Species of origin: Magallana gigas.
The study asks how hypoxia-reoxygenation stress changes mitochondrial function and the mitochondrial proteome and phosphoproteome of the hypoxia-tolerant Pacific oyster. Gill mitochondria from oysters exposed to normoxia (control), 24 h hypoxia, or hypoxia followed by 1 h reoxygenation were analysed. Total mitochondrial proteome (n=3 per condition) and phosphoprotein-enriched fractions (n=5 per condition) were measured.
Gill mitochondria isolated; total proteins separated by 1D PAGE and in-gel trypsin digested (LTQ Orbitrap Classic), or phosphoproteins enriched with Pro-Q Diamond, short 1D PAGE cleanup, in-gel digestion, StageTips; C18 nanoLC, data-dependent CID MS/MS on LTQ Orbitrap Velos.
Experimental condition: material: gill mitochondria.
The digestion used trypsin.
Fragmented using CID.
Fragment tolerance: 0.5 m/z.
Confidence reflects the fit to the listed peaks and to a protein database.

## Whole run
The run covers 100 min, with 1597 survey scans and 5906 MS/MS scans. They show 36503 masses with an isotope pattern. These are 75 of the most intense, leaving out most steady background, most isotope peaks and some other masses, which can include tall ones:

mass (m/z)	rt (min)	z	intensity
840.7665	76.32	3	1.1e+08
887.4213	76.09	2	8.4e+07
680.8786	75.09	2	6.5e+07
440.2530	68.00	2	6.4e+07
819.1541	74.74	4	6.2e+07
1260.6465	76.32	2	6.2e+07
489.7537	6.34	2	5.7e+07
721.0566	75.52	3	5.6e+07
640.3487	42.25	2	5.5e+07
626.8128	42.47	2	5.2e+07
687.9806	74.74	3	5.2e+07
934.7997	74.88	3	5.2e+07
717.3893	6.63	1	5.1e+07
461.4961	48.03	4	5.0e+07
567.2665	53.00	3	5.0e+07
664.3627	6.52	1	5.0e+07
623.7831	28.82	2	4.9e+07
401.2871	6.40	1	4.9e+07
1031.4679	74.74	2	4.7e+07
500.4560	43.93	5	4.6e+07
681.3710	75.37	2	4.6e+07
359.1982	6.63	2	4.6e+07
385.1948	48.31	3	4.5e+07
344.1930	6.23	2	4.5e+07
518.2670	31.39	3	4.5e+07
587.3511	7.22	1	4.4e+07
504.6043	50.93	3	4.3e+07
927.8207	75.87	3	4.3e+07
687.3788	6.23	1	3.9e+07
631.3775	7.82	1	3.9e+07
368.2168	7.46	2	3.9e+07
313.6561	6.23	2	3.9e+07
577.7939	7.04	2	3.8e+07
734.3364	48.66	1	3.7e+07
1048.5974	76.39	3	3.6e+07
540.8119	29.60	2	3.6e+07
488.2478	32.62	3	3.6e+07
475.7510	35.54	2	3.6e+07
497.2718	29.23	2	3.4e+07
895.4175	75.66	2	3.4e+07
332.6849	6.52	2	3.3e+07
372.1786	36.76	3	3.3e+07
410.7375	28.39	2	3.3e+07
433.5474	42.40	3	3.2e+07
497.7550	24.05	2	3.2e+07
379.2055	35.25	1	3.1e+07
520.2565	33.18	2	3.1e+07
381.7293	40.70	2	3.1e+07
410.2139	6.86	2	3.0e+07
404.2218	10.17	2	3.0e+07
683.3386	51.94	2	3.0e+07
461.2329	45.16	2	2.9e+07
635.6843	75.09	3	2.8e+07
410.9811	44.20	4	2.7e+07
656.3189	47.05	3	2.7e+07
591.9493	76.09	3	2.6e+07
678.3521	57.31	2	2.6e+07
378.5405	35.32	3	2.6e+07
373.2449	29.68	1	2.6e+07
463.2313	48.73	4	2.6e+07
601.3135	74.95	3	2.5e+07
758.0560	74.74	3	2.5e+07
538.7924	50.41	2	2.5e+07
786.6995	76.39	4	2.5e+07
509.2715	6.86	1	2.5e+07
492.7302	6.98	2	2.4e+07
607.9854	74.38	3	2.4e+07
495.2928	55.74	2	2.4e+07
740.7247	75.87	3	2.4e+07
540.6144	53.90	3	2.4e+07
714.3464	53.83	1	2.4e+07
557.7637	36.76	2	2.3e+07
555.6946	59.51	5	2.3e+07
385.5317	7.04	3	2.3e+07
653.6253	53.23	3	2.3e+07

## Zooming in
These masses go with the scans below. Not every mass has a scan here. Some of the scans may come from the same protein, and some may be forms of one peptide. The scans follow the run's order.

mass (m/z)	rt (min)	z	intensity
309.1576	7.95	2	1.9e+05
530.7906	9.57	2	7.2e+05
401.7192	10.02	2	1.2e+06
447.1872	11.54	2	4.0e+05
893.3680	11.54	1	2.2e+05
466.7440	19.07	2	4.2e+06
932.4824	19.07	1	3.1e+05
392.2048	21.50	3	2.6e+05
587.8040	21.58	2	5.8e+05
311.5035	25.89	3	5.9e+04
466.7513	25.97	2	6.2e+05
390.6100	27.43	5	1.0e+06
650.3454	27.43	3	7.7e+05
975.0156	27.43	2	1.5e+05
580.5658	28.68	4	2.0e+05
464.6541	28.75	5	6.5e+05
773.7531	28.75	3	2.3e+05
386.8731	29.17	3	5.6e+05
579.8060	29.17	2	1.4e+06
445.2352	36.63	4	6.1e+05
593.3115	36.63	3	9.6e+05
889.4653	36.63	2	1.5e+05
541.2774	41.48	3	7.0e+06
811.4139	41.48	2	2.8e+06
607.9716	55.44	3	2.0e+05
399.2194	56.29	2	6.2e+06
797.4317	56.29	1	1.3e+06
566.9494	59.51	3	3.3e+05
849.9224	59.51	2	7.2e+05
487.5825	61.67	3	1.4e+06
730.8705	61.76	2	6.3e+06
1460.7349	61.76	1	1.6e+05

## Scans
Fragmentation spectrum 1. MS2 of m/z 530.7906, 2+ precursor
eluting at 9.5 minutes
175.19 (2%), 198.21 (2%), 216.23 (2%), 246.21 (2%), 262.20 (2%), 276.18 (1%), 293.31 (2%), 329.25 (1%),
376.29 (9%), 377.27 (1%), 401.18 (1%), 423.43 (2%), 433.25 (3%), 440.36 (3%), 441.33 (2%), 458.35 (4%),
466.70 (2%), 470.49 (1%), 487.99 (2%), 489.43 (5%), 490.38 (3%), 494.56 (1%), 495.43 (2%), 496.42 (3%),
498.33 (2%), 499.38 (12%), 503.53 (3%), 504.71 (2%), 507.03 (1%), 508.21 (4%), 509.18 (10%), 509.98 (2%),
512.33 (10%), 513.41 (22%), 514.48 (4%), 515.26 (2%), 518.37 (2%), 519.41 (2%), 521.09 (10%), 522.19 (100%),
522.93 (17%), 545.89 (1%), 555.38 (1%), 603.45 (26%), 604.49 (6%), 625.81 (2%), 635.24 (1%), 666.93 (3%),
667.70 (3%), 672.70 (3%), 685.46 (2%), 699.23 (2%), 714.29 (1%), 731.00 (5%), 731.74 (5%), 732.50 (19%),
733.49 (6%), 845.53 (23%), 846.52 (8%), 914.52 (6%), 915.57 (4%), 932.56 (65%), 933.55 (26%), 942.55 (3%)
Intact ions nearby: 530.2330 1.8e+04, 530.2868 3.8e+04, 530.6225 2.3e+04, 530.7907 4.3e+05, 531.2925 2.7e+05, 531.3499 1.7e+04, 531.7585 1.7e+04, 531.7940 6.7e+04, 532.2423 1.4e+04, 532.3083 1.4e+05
Peptide matches: {"KSIENINSR": "firm"}
Protein: Large ribosomal subunit protein eL30 (A0A8W8NG46, Magallana gigas)
Marked peaks: 198.21 is b2-H2O | 376.29 is y3 | 377.27 is y3 isotope | 440.36 is b4-H2O | 458.35 is b4 | 489.43 is y4 | 522.19 is prec-H2O(2+) | 603.45 is y5 | 604.49 is y5 isotope | 732.50 is y6 | 733.49 is y6 isotope | 845.53 is y7 | 846.52 is y7 isotope | 914.52 is y8-H2O | 932.56 is y8 | 933.55 is y8 isotope

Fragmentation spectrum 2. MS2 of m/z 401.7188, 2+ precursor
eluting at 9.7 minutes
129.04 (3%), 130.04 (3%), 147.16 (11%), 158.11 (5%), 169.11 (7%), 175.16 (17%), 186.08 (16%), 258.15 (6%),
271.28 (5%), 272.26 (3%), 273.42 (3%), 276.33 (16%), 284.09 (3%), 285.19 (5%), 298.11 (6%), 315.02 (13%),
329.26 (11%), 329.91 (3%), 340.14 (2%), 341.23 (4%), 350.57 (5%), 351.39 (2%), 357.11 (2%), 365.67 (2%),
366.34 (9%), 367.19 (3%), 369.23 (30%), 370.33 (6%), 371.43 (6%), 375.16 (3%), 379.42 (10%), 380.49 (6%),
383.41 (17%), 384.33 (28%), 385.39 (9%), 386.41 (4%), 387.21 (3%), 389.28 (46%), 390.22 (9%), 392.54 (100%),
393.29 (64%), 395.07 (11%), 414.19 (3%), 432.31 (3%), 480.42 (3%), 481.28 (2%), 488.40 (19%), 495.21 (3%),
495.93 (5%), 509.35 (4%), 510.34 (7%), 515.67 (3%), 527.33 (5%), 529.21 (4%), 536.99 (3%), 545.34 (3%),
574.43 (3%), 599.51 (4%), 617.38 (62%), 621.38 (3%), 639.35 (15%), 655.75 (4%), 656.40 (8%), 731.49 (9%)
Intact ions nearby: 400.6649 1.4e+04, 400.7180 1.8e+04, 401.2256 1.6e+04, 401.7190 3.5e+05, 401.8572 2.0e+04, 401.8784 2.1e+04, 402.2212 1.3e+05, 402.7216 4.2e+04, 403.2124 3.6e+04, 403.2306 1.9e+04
Peptide matches: {"NAEVIEK": "tentative", "ANEVLEK": "speculative"}
Marked peaks, assuming the first: 147.16 is y1 | 158.11 is a2 | 169.11 is b2-NH3 | 186.08 is b2 | 258.15 is y2-H2O | 276.33 is y2 | 298.11 is b3-NH3 | 315.02 is b3 | 389.28 is y3 | 390.22 is y3 isotope | 392.54 is prec-H2O(2+) | 414.19 is b4 | 488.40 is y4 | 509.35 is b5-H2O | 510.34 is b5-NH3 | 527.33 is b5 | 617.38 is y5 | 639.35 is b6-NH3 | 656.40 is b6

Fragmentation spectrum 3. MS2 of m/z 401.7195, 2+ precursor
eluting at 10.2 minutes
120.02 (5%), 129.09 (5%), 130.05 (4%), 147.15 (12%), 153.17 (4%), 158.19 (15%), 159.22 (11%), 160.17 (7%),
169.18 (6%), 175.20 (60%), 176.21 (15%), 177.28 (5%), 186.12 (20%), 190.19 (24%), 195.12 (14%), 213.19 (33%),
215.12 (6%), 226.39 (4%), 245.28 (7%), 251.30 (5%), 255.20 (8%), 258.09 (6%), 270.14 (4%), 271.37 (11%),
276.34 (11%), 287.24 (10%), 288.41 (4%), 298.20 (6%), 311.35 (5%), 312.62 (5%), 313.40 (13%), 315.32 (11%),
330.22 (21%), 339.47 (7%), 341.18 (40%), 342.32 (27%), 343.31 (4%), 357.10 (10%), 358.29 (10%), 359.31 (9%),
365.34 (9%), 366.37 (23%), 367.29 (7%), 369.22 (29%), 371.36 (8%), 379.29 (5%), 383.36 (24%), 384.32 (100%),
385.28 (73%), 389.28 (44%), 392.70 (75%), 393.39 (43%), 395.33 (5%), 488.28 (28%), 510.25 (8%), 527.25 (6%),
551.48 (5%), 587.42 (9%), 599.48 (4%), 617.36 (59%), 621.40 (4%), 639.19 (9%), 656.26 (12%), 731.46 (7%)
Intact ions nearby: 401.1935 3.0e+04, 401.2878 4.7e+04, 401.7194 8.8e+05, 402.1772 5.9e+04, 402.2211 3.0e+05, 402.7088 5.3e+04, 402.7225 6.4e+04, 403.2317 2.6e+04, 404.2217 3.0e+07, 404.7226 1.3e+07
Peptide matches: {"NAEVIEK": "tentative", "ANEVLEK": "speculative"}
Marked peaks, assuming the first: 129.09 is y1-H2O | 147.15 is y1 | 158.19 is a2 | 169.18 is b2-NH3 | 186.12 is b2 | 258.09 is y2-H2O | 287.24 is a3 | 298.20 is b3-NH3 | 389.28 is y3 | 392.70 is prec-H2O(2+) | 488.28 is y4 | 510.25 is b5-NH3 | 527.25 is b5 | 617.36 is y5 | 656.26 is b6

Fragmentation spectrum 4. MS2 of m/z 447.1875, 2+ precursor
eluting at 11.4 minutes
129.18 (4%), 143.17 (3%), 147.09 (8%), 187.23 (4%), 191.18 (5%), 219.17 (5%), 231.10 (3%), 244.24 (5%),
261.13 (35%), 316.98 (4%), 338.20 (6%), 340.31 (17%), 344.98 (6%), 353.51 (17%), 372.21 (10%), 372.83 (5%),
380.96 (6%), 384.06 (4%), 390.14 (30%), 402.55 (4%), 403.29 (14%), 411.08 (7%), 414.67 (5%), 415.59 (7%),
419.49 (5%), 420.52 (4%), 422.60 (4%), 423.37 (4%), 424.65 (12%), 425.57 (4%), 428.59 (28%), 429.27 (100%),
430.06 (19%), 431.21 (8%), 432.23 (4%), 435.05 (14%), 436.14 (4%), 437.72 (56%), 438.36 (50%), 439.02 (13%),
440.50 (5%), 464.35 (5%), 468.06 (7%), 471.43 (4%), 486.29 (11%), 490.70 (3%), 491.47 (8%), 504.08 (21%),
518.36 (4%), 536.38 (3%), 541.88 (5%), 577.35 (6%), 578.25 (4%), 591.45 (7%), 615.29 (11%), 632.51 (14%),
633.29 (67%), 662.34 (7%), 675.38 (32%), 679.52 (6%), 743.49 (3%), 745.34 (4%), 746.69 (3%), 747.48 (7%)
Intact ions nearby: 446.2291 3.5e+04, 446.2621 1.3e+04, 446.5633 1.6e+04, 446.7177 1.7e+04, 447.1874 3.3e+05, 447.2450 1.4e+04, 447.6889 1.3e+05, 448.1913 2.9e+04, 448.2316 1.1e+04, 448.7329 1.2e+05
Peptide matches: {"SMPSTEGGQ": "firm"}
Protein: Large ribosomal subunit protein eL30 (A0A8W8NG46, Magallana gigas)
Marked peaks: 129.18 is y1-H2O | 147.09 is y1 | 191.18 is a2 | 219.17 is b2 | 261.13 is y3 | 372.21 is y4-H2O | 390.14 is y4 | 403.29 is b4 | 437.72 is prec-H2O(2+) | 439.02 is prec-NH3(2+) | 486.29 is b5-H2O | 491.47 is y5 | 504.08 is b5 | 615.29 is b6-H2O | 633.29 is b6 | 675.38 is y7

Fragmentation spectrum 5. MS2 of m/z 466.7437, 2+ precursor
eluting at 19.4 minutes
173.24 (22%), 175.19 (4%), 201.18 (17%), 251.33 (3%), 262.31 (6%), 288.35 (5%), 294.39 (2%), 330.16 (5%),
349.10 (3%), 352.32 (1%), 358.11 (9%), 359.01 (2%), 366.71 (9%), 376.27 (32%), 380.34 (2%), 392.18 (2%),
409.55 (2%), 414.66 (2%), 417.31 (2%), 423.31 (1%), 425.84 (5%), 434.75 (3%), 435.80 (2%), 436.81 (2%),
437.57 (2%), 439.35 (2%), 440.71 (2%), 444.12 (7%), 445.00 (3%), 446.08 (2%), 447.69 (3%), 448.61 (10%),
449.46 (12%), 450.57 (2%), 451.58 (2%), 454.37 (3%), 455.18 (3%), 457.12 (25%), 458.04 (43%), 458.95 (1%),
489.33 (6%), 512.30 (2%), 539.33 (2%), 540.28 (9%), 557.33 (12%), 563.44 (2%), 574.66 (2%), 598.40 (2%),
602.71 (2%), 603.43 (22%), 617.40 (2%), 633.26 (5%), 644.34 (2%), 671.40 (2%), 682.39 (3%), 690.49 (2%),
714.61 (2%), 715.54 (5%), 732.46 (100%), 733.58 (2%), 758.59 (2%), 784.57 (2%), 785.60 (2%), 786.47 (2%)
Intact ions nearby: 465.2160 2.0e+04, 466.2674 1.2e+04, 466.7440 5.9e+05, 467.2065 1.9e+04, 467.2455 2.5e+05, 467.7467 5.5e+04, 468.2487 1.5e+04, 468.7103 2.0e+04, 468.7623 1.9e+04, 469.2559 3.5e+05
Compared with scan 1, the neutral mass is about 128.09 Da lighter. The peaks in common include scan 1's y3, y4, y5 and y6. Moved by the same mass: that scan's b4 to 330.16 (b3 here).
Peptide matches: {"SIENINSR": "firm"}
Protein: Large ribosomal subunit protein eL30 (A0A8W8NG46, Magallana gigas)
Marked peaks: 173.24 is a2 | 175.19 is y1 | 201.18 is b2 | 262.31 is y2 | 330.16 is b3 | 366.71 is y6(2+) | 376.27 is y3 | 444.12 is b4 | 458.04 is prec-H2O(2+) | 489.33 is y4 | 540.28 is b5-NH3 | 557.33 is b5 | 603.43 is y5 | 732.46 is y6 | 733.58 is y6 isotope

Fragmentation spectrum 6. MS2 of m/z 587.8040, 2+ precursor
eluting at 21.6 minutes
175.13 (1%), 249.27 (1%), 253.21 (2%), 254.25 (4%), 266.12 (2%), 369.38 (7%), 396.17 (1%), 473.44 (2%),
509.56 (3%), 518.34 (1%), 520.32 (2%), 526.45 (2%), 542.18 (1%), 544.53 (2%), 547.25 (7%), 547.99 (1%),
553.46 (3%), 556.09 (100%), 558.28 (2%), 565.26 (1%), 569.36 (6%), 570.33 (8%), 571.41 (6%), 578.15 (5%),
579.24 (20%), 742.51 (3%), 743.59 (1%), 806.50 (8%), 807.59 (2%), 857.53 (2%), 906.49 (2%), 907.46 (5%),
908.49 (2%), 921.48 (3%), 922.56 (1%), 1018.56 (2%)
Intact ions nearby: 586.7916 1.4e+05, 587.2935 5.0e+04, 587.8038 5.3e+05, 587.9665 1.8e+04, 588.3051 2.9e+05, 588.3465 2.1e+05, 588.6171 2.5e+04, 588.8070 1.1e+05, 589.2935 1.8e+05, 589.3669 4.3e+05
Peptide matches: {"RPDNSIGM[Oxidation]IR": "firm"}
Protein: Peptide-methionine (R)-S-oxide reductase (CGI_10023132, K1RFH8, Magallana gigas)
Marked peaks: 254.25 is b2 | 369.38 is b3 | 570.33 is b5 | 806.50 is y7 | 807.59 is y7 isotope | 921.48 is y8 | 922.56 is y8 isotope

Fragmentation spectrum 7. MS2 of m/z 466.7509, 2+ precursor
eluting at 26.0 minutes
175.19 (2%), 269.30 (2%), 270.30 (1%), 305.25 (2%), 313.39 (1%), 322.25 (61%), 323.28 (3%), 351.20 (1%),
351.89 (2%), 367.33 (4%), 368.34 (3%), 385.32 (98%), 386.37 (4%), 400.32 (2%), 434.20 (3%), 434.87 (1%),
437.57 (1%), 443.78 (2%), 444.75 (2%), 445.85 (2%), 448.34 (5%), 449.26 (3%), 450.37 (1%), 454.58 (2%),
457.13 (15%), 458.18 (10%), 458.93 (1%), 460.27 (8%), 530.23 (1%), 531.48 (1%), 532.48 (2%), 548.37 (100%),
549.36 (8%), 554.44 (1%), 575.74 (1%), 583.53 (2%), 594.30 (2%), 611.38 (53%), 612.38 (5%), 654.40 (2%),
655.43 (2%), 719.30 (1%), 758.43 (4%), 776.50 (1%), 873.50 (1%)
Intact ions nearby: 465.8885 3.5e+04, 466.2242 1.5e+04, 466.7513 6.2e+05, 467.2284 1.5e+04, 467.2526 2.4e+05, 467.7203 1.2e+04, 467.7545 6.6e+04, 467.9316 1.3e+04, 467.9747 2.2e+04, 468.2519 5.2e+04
Peptide matches: {"RIDPEFR": "good"}
Protein: GDP-Man:Man(3)GlcNAc(2)-PP-Dol alpha-1,2-mannosyltransferase (A0A8W8MQP6, Magallana gigas)
Marked peaks: 175.19 is y1 | 305.25 is y2-NH3 | 322.25 is y2 | 367.33 is b3-H2O | 385.32 is b3 | 386.37 is b3 isotope | 434.20 is y3-NH3 | 548.37 is y4 | 549.36 is y4 isotope | 611.38 is b5 | 612.38 is b5 isotope

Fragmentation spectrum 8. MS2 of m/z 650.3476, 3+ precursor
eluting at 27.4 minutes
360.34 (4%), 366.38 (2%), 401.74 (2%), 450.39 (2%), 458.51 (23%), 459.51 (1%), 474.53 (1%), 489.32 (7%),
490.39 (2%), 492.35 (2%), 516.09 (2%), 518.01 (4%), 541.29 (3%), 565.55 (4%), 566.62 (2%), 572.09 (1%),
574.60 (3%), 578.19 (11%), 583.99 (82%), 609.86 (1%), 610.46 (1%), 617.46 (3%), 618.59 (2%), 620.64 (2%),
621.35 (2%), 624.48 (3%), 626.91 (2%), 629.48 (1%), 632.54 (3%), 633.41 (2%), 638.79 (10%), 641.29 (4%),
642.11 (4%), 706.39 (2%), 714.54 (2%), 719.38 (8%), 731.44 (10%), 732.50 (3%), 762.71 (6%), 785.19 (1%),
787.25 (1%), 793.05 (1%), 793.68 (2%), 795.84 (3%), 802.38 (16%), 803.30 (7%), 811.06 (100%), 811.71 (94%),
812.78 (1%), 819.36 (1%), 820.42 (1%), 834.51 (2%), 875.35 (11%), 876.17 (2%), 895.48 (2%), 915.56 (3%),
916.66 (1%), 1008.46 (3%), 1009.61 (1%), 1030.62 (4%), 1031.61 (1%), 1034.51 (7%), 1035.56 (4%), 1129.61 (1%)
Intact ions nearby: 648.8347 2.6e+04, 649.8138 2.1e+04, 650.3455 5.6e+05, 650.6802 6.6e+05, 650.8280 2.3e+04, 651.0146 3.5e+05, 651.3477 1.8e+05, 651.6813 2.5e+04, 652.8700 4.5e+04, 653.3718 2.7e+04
Peptide matches: {"AEKPSHGIVDIANKENAR": "firm"}
Protein: UspA domain-containing protein (A0A8W8M1R8, Magallana gigas)
Marked peaks: 360.34 is y3 | 366.38 is y6(2+) | 458.51 is y8(2+) | 489.32 is y4 | 490.39 is y4 isotope | 518.01 is b10(2+) | 574.60 is b11(2+) | 583.99 is y16(3+) | 617.46 is y5 | 731.44 is y6 | 732.50 is y6 isotope | 802.38 is y7 | 803.30 is y7 isotope | 811.06 is y15(2+) | 875.35 is y16(2+) | 915.56 is y8 | 916.66 is y8 isotope | 1030.62 is y9 | 1031.61 is y9 isotope | 1034.51 is b10 | 1035.56 is b10 isotope

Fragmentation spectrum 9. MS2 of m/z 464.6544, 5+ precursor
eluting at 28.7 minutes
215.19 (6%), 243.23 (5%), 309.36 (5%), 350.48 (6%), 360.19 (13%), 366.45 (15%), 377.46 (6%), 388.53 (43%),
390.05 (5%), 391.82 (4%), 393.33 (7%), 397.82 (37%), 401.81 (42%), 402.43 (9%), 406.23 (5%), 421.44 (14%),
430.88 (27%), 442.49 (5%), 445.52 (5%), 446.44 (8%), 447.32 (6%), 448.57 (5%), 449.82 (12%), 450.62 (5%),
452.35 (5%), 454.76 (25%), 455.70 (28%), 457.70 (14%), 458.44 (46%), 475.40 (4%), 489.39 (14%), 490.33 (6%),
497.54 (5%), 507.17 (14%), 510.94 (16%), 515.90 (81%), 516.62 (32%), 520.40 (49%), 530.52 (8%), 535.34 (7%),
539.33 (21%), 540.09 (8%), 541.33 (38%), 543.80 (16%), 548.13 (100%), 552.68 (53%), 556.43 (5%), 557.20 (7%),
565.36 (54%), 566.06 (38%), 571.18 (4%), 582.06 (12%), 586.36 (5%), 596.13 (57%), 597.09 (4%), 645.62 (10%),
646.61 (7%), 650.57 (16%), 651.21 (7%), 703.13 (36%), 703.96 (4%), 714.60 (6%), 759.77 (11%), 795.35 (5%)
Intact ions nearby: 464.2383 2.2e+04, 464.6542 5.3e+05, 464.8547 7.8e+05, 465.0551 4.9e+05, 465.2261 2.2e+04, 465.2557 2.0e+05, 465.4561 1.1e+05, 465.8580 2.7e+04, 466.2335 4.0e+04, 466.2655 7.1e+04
Relative to scan 8, this peptide measures about 370.21 Da heavier. The peaks in common include scan 8's y3, y4, y6(2+) and y8(2+). Moved by the same mass, divided by the ion's charge: that scan's b10(2+) to 703.13 (b13(2+) here), b11(2+) to 759.77 (b14(2+) here).
Peptide matches: {"IEKAEKPSHGIVDIANKENAR": "firm"}
Protein: UspA domain-containing protein (A0A8W8M1R8, Magallana gigas)
Marked peaks: 215.19 is a2 | 243.23 is b2 | 360.19 is y3 | 366.45 is y6(2+) | 397.82 is b11(3+) | 401.81 is y7(2+) | 430.88 is b12(3+) | 458.44 is y8(2+) | 489.39 is y4 | 490.33 is y4 isotope | 510.94 is b9(2+) | 515.90 is y9(2+) | 530.52 is b10-H2O(2+) or b15(3+) | 539.33 is b10(2+) | 541.33 is y15(3+) | 565.36 is y10(2+) | 571.18 is b5 | 596.13 is b11(2+) | 645.62 is b12(2+) | 650.57 is y12(2+) or y18(3+) | 703.13 is b13(2+) | 759.77 is b14(2+)

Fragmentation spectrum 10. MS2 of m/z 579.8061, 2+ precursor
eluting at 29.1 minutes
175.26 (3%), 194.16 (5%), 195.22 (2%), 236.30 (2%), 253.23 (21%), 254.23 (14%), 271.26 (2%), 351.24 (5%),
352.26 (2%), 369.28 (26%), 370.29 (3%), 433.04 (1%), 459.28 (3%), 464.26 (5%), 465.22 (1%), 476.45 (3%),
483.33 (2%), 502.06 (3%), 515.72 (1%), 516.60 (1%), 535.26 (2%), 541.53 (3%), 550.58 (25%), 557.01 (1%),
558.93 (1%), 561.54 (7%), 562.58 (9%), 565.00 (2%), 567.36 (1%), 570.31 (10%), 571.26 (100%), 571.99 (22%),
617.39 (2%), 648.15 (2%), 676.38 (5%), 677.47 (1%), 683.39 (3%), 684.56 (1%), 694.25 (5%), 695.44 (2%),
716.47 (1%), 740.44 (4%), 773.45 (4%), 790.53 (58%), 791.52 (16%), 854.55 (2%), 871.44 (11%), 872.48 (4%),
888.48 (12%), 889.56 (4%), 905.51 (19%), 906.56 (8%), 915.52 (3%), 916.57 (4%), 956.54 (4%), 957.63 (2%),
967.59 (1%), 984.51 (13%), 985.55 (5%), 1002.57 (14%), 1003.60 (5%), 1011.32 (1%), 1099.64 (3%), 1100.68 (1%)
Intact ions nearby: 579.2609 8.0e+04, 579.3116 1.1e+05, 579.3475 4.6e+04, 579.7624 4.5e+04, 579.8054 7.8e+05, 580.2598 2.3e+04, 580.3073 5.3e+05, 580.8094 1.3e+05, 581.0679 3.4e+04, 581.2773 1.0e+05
Compared with scan 6, this peptide measures about 16.00 Da lighter. The peaks in common include scan 6's b2, b3 and b5. Moved by the same mass: that scan's y7 to 790.53, y8 to 905.51.
Peptide matches: {"RPDNSIGMIR": "firm"}
Protein: Peptide-methionine (R)-S-oxide reductase (CGI_10023132, K1RFH8, Magallana gigas)
Marked peaks: 175.26 is y1 | 236.30 is b2-H2O | 254.23 is b2 | 351.24 is b3-H2O | 369.28 is b3 | 370.29 is b3 isotope | 459.28 is y4-NH3 | 476.45 is y4 | 483.33 is b4 | 570.31 is b5 | 571.26 is prec-H2O(2+) | 676.38 is y6 | 677.47 is y6 isotope | 683.39 is b6 | 684.56 is b6 isotope | 740.44 is b7 | 773.45 is y7-NH3 | 790.53 is y7 | 791.52 is y7 isotope | 871.44 is b8 | 872.48 is b8 isotope | 888.48 is y8-NH3 | 889.56 is y8-NH3 isotope | 905.51 is y8 | 906.56 is y8 isotope | 956.54 is a9 | 984.51 is b9 | 1002.57 is y9 | 1003.60 is y9 isotope

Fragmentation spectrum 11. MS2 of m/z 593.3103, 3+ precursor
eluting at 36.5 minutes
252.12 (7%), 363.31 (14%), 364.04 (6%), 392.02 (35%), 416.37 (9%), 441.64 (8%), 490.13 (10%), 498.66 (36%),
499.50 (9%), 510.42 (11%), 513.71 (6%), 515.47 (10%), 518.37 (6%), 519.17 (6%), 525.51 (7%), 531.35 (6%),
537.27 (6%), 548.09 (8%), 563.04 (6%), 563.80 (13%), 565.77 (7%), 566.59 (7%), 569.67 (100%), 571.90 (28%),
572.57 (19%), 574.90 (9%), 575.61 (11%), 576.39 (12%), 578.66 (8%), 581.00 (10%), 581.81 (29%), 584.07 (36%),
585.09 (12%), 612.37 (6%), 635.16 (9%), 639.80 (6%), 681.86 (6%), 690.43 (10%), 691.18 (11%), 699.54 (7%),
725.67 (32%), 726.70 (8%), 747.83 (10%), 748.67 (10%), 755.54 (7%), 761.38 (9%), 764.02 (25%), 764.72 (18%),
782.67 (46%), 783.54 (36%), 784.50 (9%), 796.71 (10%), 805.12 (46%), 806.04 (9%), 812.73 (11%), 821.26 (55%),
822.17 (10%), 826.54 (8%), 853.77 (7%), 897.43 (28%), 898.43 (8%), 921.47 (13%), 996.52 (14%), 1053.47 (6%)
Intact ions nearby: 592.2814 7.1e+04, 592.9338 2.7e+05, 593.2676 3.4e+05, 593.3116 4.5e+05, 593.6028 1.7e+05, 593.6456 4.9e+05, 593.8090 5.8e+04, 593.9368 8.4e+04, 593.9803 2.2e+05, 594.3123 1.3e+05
Peptide matches: {"HNEETGDNVGPLVLKR": "firm"}
Protein: CDGSH iron-sulfur domain-containing protein 2 homologue (CGI_10021849, K1RGS5, Magallana gigas)
Marked peaks: 252.12 is b2 | 363.31 is b3-H2O | 392.02 is y7(2+) | 416.37 is y3 | 441.64 is y8(2+) | 498.66 is y9(2+) | 510.42 is b4 | 515.47 is y4 | 518.37 is b10-H2O(2+) | 575.61 is y11-H2O(2+) or b11(2+) | 635.16 is y12(2+) | 681.86 is b13(2+) | 699.54 is y13(2+) | 725.67 is y6 | 726.70 is y6 isotope | 764.02 is y14(2+) | 782.67 is y7 | 821.26 is y15(2+) | 897.43 is b8 | 898.43 is b8 isotope | 996.52 is b9 | 1053.47 is b10

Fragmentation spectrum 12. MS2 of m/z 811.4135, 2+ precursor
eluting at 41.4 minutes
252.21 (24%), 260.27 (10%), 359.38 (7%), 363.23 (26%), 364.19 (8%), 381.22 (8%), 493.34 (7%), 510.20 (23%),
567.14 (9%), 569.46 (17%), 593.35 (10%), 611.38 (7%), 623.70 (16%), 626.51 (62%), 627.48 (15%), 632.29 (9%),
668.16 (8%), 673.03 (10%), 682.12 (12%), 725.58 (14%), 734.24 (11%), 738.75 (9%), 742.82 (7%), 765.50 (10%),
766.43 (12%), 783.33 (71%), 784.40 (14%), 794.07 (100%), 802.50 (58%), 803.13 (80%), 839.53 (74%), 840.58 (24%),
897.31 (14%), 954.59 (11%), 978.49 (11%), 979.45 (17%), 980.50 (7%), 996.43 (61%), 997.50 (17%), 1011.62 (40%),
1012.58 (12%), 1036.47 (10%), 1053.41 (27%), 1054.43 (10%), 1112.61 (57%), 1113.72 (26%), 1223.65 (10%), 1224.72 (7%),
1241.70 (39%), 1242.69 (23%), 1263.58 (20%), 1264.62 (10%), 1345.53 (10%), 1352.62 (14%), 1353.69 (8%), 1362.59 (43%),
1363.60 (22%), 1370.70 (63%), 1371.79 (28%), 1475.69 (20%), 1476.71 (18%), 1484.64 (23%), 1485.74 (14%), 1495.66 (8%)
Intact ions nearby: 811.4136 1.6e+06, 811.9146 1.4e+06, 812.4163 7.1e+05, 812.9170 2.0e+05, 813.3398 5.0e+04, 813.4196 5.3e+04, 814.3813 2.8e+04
Relative to scan 11, the neutral mass is about 156.10 Da lighter. Recurring here: scan 11's b2, b4, b8, b9 and b10. Shifted by that mass, divided by the ion's charge: scan 11's y3 to 260.27 (y2 here), y4 to 359.38 (y3 here), y6 to 569.46 (y5 here), y7 to 626.51 (y6 here), y15(2+) to 742.82 (y14(2+) here).
Peptide matches: {"HNEETGDNVGPLVLK": "firm"}
Protein: CDGSH iron-sulfur domain-containing protein 2 homologue (CGI_10021849, K1RGS5, Magallana gigas)
Marked peaks: 252.21 is b2 | 260.27 is y2 | 359.38 is y3 | 363.23 is b3-H2O or y7(2+) | 381.22 is b3 | 493.34 is b4-NH3 | 510.20 is b4 | 569.46 is y5 | 593.35 is b5-H2O | 611.38 is b5 | 626.51 is y6 | 627.48 is y6 isotope | 632.29 is b12(2+) | 668.16 is b6 | 725.58 is y7 | 742.82 is y14(2+) | 783.33 is b7 | 784.40 is b7 isotope | 802.50 is prec-H2O(2+) | 839.53 is y8 | 840.58 is y8 isotope | 897.31 is b8 | 954.59 is y9 | 978.49 is b9-H2O | 979.45 is b9-NH3 | 980.50 is b9-NH3 isotope | 996.43 is b9 | 997.50 is b9 isotope | 1011.62 is y10 | 1012.58 is y10 isotope | 1036.47 is b10-NH3 | 1053.41 is b10 | 1054.43 is b10 isotope | 1112.61 is y11 | 1113.72 is y11 isotope | 1223.65 is y12-H2O | 1241.70 is y12 | 1242.69 is y12 isotope | 1263.58 is b12 | 1264.62 is b12 isotope | 1345.53 is b13-NH3 | 1362.59 is b13 | 1363.60 is b13 isotope | 1370.70 is y13 | 1371.79 is y13 isotope | 1475.69 is b14 | 1476.71 is b14 isotope | 1484.64 is y14 | 1485.74 is y14 isotope

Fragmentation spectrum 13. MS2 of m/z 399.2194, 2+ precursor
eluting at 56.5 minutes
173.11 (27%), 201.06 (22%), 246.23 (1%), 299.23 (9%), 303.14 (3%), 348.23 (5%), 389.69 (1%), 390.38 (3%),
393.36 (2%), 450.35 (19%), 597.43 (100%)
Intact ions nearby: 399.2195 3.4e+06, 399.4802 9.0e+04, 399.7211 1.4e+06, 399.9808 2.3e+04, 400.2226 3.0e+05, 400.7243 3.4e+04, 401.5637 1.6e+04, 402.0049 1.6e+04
Peptide matches: {"SLFGFAR": "firm"}
Protein: CDGSH iron-sulfur domain-containing protein 2 homologue (CGI_10021849, K1RGS5, Magallana gigas)
Marked peaks: 173.11 is a2 | 201.06 is b2 | 246.23 is y2 | 299.23 is y5(2+) | 348.23 is b3 | 390.38 is prec-H2O(2+) | 393.36 is y3 | 450.35 is y4 | 597.43 is y5

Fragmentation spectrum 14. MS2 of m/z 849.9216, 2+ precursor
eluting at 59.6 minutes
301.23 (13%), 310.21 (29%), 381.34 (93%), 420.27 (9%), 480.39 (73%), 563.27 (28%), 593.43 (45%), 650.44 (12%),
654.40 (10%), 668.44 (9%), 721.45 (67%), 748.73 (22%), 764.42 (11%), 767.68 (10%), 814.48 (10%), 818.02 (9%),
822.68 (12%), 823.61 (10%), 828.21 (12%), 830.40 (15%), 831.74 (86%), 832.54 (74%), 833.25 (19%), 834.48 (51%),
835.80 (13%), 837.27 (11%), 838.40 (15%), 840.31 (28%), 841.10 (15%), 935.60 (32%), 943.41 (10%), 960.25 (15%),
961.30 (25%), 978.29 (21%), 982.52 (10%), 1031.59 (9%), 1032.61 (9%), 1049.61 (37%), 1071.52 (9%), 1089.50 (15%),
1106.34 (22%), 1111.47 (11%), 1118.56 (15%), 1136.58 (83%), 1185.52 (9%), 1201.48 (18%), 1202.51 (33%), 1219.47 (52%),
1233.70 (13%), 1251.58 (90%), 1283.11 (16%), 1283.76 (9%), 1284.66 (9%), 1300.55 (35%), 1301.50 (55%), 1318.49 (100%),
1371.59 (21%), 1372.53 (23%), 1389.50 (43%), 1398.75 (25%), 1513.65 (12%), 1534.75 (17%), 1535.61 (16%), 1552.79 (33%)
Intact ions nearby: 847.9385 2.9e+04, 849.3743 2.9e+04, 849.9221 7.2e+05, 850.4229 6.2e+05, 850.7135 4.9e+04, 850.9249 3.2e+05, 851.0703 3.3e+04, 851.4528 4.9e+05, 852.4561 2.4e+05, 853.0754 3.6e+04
Peptide matches: {"ANDFDSNTLQIVAYK": "firm"}
Protein: NTR domain-containing protein (A0A8W8M764, Magallana gigas)
Marked peaks: 301.23 is b3 | 310.21 is y2 | 381.34 is y3 | 420.27 is a4 | 480.39 is y4 | 563.27 is b5 | 593.43 is y5 | 721.45 is y6 | 764.42 is b7 | 814.48 is y14(2+) | 834.48 is y7 | 935.60 is y8 | 978.29 is b9 | 1031.59 is y9-H2O | 1049.61 is y9 | 1089.50 is b10-NH3 | 1136.58 is y10 | 1201.48 is b11-H2O | 1202.51 is b11-NH3 | 1219.47 is b11 | 1233.70 is y11-H2O | 1251.58 is y11 | 1300.55 is b12-H2O | 1371.59 is b13-H2O | 1398.75 is y12 | 1513.65 is y13 | 1534.75 is b14-H2O | 1535.61 is b14-H2O isotope | 1552.79 is b14

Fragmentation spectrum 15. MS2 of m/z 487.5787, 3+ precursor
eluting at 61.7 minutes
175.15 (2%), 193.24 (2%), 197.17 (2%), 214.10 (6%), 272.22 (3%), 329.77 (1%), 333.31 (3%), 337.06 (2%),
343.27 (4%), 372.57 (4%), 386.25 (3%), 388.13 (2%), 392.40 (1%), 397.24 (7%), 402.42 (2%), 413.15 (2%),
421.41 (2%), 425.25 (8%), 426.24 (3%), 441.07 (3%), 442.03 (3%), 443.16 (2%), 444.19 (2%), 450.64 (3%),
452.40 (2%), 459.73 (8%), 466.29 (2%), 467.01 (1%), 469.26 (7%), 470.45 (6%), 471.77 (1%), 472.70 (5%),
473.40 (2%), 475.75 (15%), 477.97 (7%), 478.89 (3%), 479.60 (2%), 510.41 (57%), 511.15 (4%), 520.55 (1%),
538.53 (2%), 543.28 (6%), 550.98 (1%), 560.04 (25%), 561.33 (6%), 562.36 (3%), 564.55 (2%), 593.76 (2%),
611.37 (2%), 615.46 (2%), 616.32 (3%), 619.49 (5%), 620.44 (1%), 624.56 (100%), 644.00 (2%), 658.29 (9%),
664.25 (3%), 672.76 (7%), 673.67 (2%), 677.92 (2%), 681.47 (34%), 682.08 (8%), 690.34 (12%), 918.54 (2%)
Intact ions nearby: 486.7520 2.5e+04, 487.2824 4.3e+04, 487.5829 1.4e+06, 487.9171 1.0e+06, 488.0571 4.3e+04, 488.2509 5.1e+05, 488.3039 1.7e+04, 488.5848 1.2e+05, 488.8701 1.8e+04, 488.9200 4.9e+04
Peptide matches: {"VVNMVDIEDLGEK": "good"}
Protein: CDGSH iron-sulfur domain-containing protein 2 homologue (CGI_10021849, K1RGS5, Magallana gigas)
Marked peaks: 333.31 is y3 | 386.25 is b7(2+) | 459.73 is y8(2+) | 561.33 is y5 | 658.29 is b6 | 681.47 is y12(2+) | 690.34 is y6

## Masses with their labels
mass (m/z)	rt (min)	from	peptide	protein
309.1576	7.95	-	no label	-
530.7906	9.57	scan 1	KSIENINSR	Large ribosomal subunit protein eL30 (A0A8W8NG46)
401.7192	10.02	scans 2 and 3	NAEVIEK (uncertain)	-
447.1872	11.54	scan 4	SMPSTEGGQ	Large ribosomal subunit protein eL30 (A0A8W8NG46)
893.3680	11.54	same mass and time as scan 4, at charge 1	SMPSTEGGQ	Large ribosomal subunit protein eL30 (A0A8W8NG46)
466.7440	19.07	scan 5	SIENINSR	Large ribosomal subunit protein eL30 (A0A8W8NG46)
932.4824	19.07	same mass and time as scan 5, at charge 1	SIENINSR	Large ribosomal subunit protein eL30 (A0A8W8NG46)
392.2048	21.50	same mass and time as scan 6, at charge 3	RPDNSIGM[Oxidation]IR	Peptide-methionine (R)-S-oxide reductase (K1RFH8)
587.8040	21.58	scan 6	RPDNSIGM[Oxidation]IR	Peptide-methionine (R)-S-oxide reductase (K1RFH8)
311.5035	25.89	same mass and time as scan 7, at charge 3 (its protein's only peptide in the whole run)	RIDPEFR	GDP-Man:Man(3)GlcNAc(2)-PP-Dol alpha-1,2-mannosyltransferase (A0A8W8MQP6) (rests on one peptide)
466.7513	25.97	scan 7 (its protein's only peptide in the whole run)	RIDPEFR	GDP-Man:Man(3)GlcNAc(2)-PP-Dol alpha-1,2-mannosyltransferase (A0A8W8MQP6) (rests on one peptide)
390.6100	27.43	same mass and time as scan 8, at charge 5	AEKPSHGIVDIANKENAR	UspA domain-containing protein (A0A8W8M1R8)
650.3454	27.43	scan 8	AEKPSHGIVDIANKENAR	UspA domain-containing protein (A0A8W8M1R8)
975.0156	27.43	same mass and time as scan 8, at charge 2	AEKPSHGIVDIANKENAR	UspA domain-containing protein (A0A8W8M1R8)
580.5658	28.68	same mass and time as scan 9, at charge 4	IEKAEKPSHGIVDIANKENAR	UspA domain-containing protein (A0A8W8M1R8)
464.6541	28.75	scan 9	IEKAEKPSHGIVDIANKENAR	UspA domain-containing protein (A0A8W8M1R8)
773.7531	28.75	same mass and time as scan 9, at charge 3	IEKAEKPSHGIVDIANKENAR	UspA domain-containing protein (A0A8W8M1R8)
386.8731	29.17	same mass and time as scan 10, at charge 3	RPDNSIGMIR	Peptide-methionine (R)-S-oxide reductase (K1RFH8)
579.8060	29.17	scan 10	RPDNSIGMIR	Peptide-methionine (R)-S-oxide reductase (K1RFH8)
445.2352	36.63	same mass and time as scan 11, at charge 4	HNEETGDNVGPLVLKR	CDGSH iron-sulfur domain-containing protein 2 homologue (K1RGS5)
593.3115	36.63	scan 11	HNEETGDNVGPLVLKR	CDGSH iron-sulfur domain-containing protein 2 homologue (K1RGS5)
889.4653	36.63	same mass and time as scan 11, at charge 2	HNEETGDNVGPLVLKR	CDGSH iron-sulfur domain-containing protein 2 homologue (K1RGS5)
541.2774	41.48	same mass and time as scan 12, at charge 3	HNEETGDNVGPLVLK	CDGSH iron-sulfur domain-containing protein 2 homologue (K1RGS5)
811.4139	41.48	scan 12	HNEETGDNVGPLVLK	CDGSH iron-sulfur domain-containing protein 2 homologue (K1RGS5)
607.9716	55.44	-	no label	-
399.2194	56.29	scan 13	SLFGFAR	CDGSH iron-sulfur domain-containing protein 2 homologue (K1RGS5)
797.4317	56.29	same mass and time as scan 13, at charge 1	SLFGFAR	CDGSH iron-sulfur domain-containing protein 2 homologue (K1RGS5)
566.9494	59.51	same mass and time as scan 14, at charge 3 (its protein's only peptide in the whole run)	ANDFDSNTLQIVAYK	NTR domain-containing protein (A0A8W8M764) (rests on one peptide)
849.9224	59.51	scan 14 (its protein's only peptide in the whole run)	ANDFDSNTLQIVAYK	NTR domain-containing protein (A0A8W8M764) (rests on one peptide)
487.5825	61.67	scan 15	VVNMVDIEDLGEK	CDGSH iron-sulfur domain-containing protein 2 homologue (K1RGS5)
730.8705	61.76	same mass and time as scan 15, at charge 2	VVNMVDIEDLGEK	CDGSH iron-sulfur domain-containing protein 2 homologue (K1RGS5)
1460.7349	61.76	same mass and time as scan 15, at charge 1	VVNMVDIEDLGEK	CDGSH iron-sulfur domain-containing protein 2 homologue (K1RGS5)

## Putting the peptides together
- Scans 1, 4 and 5: 3 peptides of Large ribosomal subunit protein eL30 (A0A8W8NG46, Magallana gigas). These scans cover residues 33-41 and 131-139 of its 139 residues.
- Scans 8 and 9: 2 peptides of UspA domain-containing protein (A0A8W8M1R8, Magallana gigas). These scans cover residues 85-105 of its 143 residues.
- Scans 11, 12, 13 and 15: 4 peptides of CDGSH iron-sulfur domain-containing protein 2 homologue (CGI_10021849, K1RGS5, Magallana gigas). These scans cover residues 24-30, 79-91 and 113-128 of its 130 residues.